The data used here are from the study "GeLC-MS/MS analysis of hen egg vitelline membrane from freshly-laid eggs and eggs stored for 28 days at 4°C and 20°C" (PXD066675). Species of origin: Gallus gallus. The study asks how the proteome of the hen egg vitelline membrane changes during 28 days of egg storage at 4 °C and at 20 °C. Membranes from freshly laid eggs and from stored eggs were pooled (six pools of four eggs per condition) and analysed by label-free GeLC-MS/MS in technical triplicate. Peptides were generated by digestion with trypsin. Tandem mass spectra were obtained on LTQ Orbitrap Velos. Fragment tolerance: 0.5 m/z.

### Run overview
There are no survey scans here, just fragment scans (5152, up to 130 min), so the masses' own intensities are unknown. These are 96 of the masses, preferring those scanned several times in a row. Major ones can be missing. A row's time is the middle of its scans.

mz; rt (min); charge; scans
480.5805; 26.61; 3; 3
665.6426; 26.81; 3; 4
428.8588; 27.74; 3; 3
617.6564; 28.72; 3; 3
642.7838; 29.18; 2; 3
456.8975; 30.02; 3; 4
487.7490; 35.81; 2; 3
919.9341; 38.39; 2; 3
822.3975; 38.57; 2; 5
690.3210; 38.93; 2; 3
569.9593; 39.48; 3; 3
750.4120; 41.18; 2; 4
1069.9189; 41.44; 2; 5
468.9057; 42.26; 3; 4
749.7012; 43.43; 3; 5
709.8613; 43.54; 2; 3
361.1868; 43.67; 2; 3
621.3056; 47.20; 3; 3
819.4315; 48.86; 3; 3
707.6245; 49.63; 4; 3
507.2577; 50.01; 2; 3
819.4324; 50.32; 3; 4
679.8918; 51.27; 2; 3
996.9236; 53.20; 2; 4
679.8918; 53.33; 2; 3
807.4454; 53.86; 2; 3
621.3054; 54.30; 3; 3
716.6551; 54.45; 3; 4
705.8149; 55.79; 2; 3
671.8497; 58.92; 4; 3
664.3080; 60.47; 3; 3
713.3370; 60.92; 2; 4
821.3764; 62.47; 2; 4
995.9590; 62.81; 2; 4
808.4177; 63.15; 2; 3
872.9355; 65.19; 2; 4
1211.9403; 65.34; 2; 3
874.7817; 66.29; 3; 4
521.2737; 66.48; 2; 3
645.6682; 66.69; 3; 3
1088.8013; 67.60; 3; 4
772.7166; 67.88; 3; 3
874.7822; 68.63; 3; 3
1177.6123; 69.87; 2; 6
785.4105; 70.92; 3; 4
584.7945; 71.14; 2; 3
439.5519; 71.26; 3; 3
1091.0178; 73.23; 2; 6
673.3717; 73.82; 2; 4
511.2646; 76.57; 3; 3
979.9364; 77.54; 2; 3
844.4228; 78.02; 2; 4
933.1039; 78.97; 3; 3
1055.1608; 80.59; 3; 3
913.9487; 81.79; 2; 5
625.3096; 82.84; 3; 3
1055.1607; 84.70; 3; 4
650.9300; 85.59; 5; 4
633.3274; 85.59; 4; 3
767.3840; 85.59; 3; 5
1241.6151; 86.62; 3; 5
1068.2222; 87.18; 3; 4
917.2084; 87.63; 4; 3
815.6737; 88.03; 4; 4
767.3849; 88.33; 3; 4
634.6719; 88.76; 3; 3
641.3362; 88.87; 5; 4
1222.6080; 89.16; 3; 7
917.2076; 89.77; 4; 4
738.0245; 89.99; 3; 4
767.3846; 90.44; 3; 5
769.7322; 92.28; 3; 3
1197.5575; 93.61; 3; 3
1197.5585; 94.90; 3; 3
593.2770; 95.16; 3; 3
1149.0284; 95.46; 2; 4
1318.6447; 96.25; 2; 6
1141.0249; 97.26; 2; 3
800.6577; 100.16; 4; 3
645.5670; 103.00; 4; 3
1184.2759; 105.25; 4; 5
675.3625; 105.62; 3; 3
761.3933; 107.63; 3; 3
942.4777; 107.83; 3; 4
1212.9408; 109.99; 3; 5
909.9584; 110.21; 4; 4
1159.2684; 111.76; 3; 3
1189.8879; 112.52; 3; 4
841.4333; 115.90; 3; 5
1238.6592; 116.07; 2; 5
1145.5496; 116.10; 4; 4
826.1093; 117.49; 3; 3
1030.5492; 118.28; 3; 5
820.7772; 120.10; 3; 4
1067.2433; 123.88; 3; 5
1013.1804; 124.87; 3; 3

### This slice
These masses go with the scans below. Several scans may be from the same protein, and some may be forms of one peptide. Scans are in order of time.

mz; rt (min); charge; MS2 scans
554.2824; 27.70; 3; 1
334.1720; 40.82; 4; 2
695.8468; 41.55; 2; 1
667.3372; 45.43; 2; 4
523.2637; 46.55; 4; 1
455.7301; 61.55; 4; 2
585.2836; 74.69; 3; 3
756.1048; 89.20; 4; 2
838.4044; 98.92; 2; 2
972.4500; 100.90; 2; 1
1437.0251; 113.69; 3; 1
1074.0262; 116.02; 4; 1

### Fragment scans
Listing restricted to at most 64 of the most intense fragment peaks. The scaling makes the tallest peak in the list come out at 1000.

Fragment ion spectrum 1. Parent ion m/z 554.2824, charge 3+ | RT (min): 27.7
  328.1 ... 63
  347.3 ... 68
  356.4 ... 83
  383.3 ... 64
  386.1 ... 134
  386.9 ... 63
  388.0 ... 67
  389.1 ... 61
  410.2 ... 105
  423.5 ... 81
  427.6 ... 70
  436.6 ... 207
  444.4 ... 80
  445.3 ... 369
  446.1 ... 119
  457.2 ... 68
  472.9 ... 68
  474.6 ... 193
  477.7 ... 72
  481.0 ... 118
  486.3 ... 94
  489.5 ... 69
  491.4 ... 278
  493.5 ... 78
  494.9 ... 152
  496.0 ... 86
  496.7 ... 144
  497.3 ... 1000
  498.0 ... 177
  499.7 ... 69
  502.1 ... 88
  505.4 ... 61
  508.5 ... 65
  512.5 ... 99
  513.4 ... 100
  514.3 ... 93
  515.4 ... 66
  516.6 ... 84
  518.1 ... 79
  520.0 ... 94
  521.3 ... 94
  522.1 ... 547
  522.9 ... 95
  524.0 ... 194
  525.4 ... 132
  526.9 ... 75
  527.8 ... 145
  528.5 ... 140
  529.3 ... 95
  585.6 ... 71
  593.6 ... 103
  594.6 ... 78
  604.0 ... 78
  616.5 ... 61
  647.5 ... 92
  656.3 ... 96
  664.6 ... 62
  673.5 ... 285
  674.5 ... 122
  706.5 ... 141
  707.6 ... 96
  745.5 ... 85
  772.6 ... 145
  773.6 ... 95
Suggested sequence: NRC[Carbamidomethyl]KGTD[Carbamidomethyl]VQAWIR, probability 0.25 or [Carbamidomethyl]-NRC[Carbamidomethyl]KGTDVQAWIR, probability 0.20 or NRC[Carbamidomethyl]K[Carbamidomethyl]GTDVQAWIR, probability 0.10
The doubt is over which residue is modified.
What each peak is for the first candidate: 386.9 (y6(2+)), 445.3 (b7(2+)), 472.9 (y7(2+)), 474.6 (y3), 494.9 (b8(2+)), 616.5 (b5), 673.5 (y5), 674.5 (y5 iso1), 772.6 (y6)

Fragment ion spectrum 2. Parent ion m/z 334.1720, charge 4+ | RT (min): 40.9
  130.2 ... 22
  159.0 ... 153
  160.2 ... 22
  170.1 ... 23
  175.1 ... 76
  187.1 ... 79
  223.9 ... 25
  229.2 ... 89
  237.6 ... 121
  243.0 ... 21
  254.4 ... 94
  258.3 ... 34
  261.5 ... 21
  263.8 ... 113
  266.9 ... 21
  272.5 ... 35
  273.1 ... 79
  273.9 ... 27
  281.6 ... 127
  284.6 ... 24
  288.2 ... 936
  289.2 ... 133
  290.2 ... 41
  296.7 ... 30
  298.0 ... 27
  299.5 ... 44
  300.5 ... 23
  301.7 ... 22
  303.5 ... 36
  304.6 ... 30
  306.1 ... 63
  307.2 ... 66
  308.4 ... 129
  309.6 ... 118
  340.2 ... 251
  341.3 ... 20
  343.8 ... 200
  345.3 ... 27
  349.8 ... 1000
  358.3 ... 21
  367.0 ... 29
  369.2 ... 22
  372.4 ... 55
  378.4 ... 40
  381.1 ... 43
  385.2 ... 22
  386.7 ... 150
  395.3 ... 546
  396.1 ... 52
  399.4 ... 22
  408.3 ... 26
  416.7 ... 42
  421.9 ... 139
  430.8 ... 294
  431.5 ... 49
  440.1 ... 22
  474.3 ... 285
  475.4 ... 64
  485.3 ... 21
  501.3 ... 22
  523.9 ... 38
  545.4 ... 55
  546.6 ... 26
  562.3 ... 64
Suggested sequence: C[Carbamidomethyl]KGTDVQAWIR, probability 0.99
What each peak is: 159.0 (imm(W)), 175.1 (y1), 237.6 (y3(2+)), 281.6 (b5(2+)), 288.2 (y2), 395.3 (b7(2+)), 421.9 (b8-H2O(2+)), 430.8 (b8(2+)), 474.3 (y3), 475.4 (y3 iso1), 545.4 (y4), 562.3 (b5)

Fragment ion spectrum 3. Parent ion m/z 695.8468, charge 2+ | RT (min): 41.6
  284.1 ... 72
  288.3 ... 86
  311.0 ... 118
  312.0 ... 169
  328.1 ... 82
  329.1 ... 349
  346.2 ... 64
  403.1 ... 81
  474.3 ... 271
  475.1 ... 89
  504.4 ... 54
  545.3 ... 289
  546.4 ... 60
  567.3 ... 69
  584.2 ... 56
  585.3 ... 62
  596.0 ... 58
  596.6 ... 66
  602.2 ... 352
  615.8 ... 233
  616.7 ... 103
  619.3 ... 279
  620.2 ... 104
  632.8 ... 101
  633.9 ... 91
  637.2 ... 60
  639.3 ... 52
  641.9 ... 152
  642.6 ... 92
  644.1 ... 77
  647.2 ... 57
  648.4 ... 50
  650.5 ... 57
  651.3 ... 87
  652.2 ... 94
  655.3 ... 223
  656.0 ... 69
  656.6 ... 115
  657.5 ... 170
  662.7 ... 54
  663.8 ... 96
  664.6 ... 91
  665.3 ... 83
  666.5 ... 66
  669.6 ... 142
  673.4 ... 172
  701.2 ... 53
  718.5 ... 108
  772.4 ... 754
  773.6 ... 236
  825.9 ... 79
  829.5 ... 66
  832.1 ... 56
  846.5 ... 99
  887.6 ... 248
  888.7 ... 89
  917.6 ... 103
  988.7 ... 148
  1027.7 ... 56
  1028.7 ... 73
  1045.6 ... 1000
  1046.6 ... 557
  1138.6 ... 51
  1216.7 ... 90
Relative to scan 2, the neutral mass is about 57.02 Da heavier. Recurring here: scan 2's y2, y3 and y4. Moved by the same mass: scan 2's b5 to 619.3.
Suggested sequence: C[Carbamidomethyl]K[Carbamidomethyl]GTDVQAWIR, probability 0.55 or [Carbamidomethyl]-C[Carbamidomethyl]KGTDVQAWIR, probability 0.20
The doubt is over which residue is modified.
What each peak is for the first candidate: 288.3 (y2), 329.1 (b2-NH3), 346.2 (b2), 403.1 (b3), 474.3 (y3), 475.1 (y3 iso1), 545.3 (y4), 546.4 (y4 iso1), 602.2 (b5-NH3), 615.8 (y10(2+)), 619.3 (b5), 620.2 (b5 iso1), 673.4 (y5), 772.4 (y6), 773.6 (y6 iso1), 829.5 (b7-NH3), 846.5 (b7), 887.6 (y7), 888.7 (y7 iso1), 1027.7 (y9-H2O), 1028.7 (y9-NH3), 1045.6 (y9), 1046.6 (y9 iso1), 1216.7 (b10)

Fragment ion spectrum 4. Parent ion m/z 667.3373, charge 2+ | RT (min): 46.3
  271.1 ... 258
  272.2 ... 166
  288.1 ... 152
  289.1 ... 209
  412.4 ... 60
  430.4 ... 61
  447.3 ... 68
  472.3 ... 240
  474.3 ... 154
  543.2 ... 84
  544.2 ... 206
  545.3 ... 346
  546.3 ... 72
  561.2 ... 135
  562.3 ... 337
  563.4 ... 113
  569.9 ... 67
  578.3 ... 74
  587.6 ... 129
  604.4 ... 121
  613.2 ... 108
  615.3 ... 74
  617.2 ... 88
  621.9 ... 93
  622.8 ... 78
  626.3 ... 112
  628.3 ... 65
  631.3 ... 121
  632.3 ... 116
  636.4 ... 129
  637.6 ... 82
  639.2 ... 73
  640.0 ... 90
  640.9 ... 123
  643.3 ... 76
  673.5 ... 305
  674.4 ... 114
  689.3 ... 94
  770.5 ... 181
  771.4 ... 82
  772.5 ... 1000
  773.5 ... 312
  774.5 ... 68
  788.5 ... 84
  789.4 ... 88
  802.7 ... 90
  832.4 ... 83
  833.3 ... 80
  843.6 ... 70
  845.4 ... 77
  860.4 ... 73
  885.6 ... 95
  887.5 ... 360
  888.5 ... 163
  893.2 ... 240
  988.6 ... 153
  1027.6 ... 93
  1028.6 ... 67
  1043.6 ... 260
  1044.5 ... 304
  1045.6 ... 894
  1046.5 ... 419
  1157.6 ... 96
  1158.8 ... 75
The same neutral mass as scan 2, in a different charge state, but 5 min later. Shared peaks include that scan's b5, y2 and y3.
Suggested sequence: C[Carbamidomethyl]KGTDVQAWIR, probability 0.99
What each peak is: 288.1 (y2), 289.1 (b2), 447.3 (b4), 474.3 (y3), 544.2 (b5-H2O), 545.3 (y4 or b5-NH3), 562.3 (b5), 563.4 (b5 iso1), 587.6 (y10(2+)), 643.3 (b6-H2O), 673.5 (y5), 674.4 (y5 iso1), 772.5 (y6), 773.5 (y6 iso1), 789.4 (b7), 832.4 (a8), 860.4 (b8), 887.5 (y7), 888.5 (y7 iso1), 988.6 (y8), 1027.6 (y9-H2O), 1045.6 (y9)

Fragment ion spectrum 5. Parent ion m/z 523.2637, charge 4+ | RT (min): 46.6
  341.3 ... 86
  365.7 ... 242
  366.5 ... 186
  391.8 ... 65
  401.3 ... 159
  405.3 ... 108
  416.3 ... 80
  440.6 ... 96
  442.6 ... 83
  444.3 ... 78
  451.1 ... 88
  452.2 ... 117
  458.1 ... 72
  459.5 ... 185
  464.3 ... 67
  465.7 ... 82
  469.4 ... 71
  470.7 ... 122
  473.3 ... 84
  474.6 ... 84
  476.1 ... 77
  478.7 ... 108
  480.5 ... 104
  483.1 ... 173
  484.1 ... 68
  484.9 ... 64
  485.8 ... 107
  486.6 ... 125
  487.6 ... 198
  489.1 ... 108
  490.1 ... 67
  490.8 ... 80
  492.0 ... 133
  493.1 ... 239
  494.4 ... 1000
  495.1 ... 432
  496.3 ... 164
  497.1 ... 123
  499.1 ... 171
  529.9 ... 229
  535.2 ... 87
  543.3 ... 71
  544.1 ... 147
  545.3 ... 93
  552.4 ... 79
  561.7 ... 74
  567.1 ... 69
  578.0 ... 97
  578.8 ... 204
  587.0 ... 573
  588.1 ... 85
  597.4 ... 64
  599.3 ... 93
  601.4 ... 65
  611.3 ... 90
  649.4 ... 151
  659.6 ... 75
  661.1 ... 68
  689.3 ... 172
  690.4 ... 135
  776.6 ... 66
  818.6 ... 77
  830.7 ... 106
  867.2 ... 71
Suggested sequence: KIVSDGNGM[Oxidation]NAWVAWRNR, probability 0.99
What each peak is: 341.3 (b3), 494.4 (y7(2+)), 529.9 (y8(2+)), 552.4 (b11(2+)), 587.0 (y9(2+))

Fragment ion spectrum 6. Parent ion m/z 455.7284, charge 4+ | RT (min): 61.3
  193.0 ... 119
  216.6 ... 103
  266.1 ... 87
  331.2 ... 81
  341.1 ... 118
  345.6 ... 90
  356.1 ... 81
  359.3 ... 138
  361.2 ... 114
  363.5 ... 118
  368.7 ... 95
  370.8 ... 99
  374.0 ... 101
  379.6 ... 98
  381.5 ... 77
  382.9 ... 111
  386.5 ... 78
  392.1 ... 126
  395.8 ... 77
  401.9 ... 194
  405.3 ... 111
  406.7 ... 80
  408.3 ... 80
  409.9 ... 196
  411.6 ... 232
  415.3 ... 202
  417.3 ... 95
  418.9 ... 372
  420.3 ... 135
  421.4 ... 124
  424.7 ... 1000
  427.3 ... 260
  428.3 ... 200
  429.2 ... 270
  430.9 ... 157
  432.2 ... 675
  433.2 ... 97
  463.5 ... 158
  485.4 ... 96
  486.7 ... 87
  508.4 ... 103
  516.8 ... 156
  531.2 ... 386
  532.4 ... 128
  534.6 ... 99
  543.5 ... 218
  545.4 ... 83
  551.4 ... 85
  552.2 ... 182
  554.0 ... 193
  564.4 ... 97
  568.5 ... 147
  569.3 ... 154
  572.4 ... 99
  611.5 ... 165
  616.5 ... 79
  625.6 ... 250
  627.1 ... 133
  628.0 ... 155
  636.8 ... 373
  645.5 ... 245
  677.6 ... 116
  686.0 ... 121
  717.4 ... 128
Suggested sequence: KIVSDGNGM[Oxidation]NAWVAWR, probability 0.99
What each peak is: 341.1 (b3), 361.2 (y2), 386.5 (b8(2+)), 432.2 (y3), 433.2 (y3 iso1), 531.2 (y4), 532.4 (y4 iso1), 552.2 (b11(2+)), 554.0 (y9(2+)), 645.5 (b12(2+)), 717.4 (y5)

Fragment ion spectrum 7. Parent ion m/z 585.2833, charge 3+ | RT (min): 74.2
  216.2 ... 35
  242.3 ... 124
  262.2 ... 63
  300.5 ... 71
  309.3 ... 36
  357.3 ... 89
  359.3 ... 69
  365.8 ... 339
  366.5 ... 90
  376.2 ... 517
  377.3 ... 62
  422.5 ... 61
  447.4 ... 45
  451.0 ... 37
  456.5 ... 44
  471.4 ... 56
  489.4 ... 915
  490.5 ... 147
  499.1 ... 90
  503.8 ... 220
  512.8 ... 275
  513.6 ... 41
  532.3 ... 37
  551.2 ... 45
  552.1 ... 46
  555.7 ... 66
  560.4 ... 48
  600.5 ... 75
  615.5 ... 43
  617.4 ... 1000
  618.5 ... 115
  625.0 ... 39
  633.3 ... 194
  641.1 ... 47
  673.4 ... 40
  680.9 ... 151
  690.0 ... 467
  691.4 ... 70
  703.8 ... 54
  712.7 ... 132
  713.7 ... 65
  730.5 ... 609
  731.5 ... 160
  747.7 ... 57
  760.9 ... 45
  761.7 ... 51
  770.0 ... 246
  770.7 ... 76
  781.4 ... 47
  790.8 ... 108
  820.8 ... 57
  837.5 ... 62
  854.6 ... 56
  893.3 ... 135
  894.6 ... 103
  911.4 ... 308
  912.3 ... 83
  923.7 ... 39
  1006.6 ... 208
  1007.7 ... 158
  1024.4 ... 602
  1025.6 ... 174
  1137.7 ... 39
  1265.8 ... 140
Suggested sequence: NTDGSTDYGILQINSR, probability 0.99
What each peak is: 216.2 (b2), 262.2 (y2), 309.3 (y5(2+)), 365.8 (y6(2+)), 376.2 (y3), 377.3 (y3 iso1), 422.5 (y7(2+)), 451.0 (y8(2+)), 471.4 (y4-H2O), 489.4 (y4), 490.5 (y4 iso1), 503.8 (b10-H2O(2+)), 512.8 (b10(2+)), 532.3 (y9(2+)), 560.4 (b11-H2O(2+)), 617.4 (y5), 618.5 (y5 iso1), 633.3 (b12(2+)), 680.9 (b13-H2O(2+)), 690.0 (b13(2+)), 691.4 (b7), 712.7 (y13(2+)), 730.5 (y6), 731.5 (y6 iso1), 760.9 (y14-H2O(2+)), 770.0 (y14(2+)), 781.4 (b15-H2O(2+)), 790.8 (b15(2+)), 893.3 (b9-H2O), 911.4 (b9), 912.3 (b9 iso1), 1024.4 (b10), 1025.6 (b10 iso1), 1137.7 (b11)

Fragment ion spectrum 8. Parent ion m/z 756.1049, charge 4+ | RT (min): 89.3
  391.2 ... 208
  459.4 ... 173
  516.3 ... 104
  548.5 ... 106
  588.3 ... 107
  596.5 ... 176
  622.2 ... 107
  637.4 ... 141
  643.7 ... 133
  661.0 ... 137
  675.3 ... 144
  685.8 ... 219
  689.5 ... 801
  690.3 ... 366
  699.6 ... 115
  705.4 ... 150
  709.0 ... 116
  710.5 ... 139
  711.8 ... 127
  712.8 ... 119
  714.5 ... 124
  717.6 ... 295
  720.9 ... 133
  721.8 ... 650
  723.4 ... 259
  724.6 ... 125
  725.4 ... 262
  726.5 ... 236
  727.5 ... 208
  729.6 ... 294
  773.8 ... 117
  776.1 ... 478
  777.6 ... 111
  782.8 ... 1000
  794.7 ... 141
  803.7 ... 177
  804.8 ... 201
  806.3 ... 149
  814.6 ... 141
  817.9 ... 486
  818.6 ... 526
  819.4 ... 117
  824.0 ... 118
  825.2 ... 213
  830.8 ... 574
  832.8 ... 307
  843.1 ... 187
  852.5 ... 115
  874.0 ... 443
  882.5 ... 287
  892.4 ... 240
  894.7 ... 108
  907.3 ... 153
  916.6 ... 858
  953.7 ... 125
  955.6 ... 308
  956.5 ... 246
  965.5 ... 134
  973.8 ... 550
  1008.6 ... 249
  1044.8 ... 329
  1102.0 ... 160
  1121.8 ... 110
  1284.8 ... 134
Suggested sequence: QFGAEC[Carbamidomethyl]KYQFQAWGEC[Carbamidomethyl]DLNTALKTR, probability 0.99
What each peak is: 588.3 (y5), 596.5 (y10(2+)), 661.0 (y11(2+)), 675.3 (b6-H2O), 689.5 (y6 or y12(2+)), 782.8 (y13(2+)), 803.7 (y7), 817.9 (y14(2+)), 830.8 (y20(3+)), 916.6 (y8), 955.6 (y16(2+))

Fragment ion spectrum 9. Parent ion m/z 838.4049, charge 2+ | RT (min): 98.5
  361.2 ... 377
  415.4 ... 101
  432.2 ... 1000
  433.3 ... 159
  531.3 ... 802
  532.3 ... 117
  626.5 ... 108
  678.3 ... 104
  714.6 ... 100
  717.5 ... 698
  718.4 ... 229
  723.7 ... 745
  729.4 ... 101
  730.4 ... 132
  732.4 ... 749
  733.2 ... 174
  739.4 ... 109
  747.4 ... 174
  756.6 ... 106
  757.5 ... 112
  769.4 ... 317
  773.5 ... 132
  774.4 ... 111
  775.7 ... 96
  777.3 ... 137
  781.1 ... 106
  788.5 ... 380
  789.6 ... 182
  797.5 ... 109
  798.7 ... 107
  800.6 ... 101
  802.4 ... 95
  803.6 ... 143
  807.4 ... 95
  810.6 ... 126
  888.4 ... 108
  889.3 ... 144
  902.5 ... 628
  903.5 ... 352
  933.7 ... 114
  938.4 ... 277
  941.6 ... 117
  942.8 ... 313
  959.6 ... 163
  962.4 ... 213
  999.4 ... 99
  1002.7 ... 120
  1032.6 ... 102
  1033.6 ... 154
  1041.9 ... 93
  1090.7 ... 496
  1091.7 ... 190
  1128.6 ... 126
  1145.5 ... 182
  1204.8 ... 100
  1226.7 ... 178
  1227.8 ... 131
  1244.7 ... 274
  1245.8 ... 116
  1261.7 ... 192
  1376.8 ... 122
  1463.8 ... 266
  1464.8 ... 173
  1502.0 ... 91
Against scan 6, the neutral mass is about 144.09 Da lighter. Recurring here: scan 6's y2, y3, y4 and y5.
Suggested sequence: IVSDGNGMNAWVAWR, probability 0.99
What each peak is: 361.2 (y2), 415.4 (b4), 432.2 (y3), 433.3 (y3 iso1), 531.3 (y4), 532.3 (y4 iso1), 626.5 (b7-NH3), 717.5 (y5), 718.4 (y5 iso1), 732.4 (y13(2+)), 788.5 (y6), 789.6 (y6 iso1), 888.4 (b9), 902.5 (y7), 903.5 (y7 iso1), 941.6 (b10-H2O), 959.6 (b10), 1033.6 (y8), 1090.7 (y9), 1091.7 (y9 iso1), 1128.6 (b11-NH3), 1145.5 (b11), 1204.8 (y10), 1226.7 (b12-H2O), 1227.8 (b12-H2O iso1), 1244.7 (b12), 1245.8 (b12 iso1), 1261.7 (y11), 1376.8 (y12), 1463.8 (y13), 1464.8 (y13 iso1)

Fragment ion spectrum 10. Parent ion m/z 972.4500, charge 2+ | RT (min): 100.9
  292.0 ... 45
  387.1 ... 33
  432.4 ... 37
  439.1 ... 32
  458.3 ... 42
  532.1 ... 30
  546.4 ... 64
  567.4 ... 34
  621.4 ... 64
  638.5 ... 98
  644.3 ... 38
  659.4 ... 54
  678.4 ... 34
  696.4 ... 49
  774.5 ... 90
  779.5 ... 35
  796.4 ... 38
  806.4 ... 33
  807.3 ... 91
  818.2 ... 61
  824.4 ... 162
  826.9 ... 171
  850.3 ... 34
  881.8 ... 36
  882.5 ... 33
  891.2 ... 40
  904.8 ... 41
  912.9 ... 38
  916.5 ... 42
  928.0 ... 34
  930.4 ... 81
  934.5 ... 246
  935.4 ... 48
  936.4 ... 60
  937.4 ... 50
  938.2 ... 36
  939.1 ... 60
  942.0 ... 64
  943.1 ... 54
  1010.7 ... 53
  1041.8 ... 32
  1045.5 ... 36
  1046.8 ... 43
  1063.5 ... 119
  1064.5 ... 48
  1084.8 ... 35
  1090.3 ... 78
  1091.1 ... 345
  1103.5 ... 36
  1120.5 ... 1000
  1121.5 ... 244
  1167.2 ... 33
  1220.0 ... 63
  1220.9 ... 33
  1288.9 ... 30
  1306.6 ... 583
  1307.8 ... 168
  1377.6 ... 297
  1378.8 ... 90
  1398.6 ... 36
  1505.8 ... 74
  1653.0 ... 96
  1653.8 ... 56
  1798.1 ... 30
Suggested sequence: YQFQAWGEC[Carbamidomethyl]DLNTALK, probability 0.99
What each peak is: 432.4 (y4), 546.4 (y5), 567.4 (b4), 621.4 (b5-NH3), 638.5 (b5), 659.4 (y6), 774.5 (y7), 796.4 (a6), 806.4 (b6-H2O), 807.3 (b6-NH3), 824.4 (b6), 826.9 (y14(2+)), 916.5 (y8-H2O), 934.5 (y8), 935.4 (y8 iso1), 1045.5 (y9-H2O), 1063.5 (y9), 1064.5 (y9 iso1), 1103.5 (y10-NH3), 1120.5 (y10), 1121.5 (y10 iso1), 1306.6 (y11), 1307.8 (y11 iso1), 1377.6 (y12), 1378.8 (y12 iso1), 1398.6 (b11), 1505.8 (y13), 1653.0 (y14), 1653.8 (y14 iso1)

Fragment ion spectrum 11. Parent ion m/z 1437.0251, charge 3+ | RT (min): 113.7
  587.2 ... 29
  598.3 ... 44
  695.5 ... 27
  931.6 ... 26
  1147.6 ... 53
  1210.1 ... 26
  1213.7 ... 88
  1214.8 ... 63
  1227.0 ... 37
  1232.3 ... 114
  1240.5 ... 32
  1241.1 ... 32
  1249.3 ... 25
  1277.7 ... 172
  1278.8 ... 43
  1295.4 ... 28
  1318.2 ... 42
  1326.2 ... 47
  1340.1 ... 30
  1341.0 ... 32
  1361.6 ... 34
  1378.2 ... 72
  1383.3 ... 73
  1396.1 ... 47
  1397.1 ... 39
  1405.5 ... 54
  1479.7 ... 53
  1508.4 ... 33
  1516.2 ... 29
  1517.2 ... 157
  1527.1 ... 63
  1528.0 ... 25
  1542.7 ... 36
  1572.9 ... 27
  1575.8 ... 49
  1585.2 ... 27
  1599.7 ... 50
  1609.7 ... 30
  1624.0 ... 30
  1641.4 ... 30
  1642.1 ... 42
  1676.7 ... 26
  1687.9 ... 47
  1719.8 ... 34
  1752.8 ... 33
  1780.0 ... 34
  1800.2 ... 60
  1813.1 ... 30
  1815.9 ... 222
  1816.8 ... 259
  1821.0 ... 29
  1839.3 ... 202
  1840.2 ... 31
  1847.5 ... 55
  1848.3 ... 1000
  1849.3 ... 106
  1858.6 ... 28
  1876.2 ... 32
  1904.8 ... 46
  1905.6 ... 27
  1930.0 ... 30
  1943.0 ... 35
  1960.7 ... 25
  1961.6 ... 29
Suggested sequence: NLC[Carbamidomethyl]NIPC[Carbamidomethyl]SALLSSDITASVNC[Carbamidomethyl]AKKIVSDGNGM[Oxidation]NAWVAWR, probability 0.60
What each peak is: 598.3 (b5-NH3), 1232.3 (y34(3+)), 1277.7 (y11), 1278.8 (y11 iso1), 1326.2 (y24(2+)), 1479.7 (y13), 1517.2 (b28(2+)), 1839.3 (y34-NH3(2+) or y34-H2O(2+)), 1848.3 (y34(2+)), 1930.0 (y17-H2O)

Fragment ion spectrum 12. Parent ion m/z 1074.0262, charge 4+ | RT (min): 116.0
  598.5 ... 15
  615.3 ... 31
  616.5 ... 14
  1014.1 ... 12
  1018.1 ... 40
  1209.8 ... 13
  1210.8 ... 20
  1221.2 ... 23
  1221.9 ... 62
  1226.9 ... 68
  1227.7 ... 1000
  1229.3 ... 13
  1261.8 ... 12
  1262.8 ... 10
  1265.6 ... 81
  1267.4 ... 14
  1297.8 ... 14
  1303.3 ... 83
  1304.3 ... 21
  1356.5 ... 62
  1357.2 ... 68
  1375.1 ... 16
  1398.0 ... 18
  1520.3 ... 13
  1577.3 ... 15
Suggested sequence: NLC[Carbamidomethyl]NIPC[Carbamidomethyl]SALLSSDITASVNC[Carbamidomethyl]AKKIVSDGNGMNAWVAWR, probability 0.60
What each peak is: 615.3 (b5), 1226.9 (y34(3+)), 1357.2 (b25-H2O(2+))

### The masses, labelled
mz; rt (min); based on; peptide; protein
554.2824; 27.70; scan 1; NRC[Carbamidomethyl]KGTD[Carbamidomethyl]VQAWIR (only a guess); LYZ, if the peptide is right
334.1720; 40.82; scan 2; C[Carbamidomethyl]KGTDVQAWIR; LYZ
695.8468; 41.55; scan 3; C[Carbamidomethyl]K[Carbamidomethyl]GTDVQAWIR (uncertain); LYZ, if the peptide is right
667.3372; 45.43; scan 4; C[Carbamidomethyl]KGTDVQAWIR; LYZ
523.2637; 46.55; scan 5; KIVSDGNGM[Oxidation]NAWVAWRNR; LYZ
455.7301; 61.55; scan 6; KIVSDGNGM[Oxidation]NAWVAWR; LYZ
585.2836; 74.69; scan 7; NTDGSTDYGILQINSR; LYZ
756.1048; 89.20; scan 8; QFGAEC[Carbamidomethyl]KYQFQAWGEC[Carbamidomethyl]DLNTALKTR; PTN
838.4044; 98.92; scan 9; IVSDGNGMNAWVAWR; LYZ
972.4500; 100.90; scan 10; YQFQAWGEC[Carbamidomethyl]DLNTALK; PTN
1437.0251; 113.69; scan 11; NLC[Carbamidomethyl]NIPC[Carbamidomethyl]SALLSSDITASVNC[Carbamidomethyl]AKKIVSDGNGM[Oxidation]NAWVAWR (uncertain); LYZ, if the peptide is right
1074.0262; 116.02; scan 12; NLC[Carbamidomethyl]NIPC[Carbamidomethyl]SALLSSDITASVNC[Carbamidomethyl]AKKIVSDGNGMNAWVAWR (uncertain); LYZ, if the peptide is right

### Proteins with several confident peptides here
- Scans 2, 4, 5, 6, 7 and 9: 5 peptides of Lysozyme C (LYZ, P00698). These scans cover residues 64-79 and 115-143 of its 147 residues. Scans 1, 3, 11 and 12 may belong here too.
- Scans 8 and 10: 2 peptides of Pleiotrophin (PTN, P32760). These scans cover residues 92-116 of its 165 residues.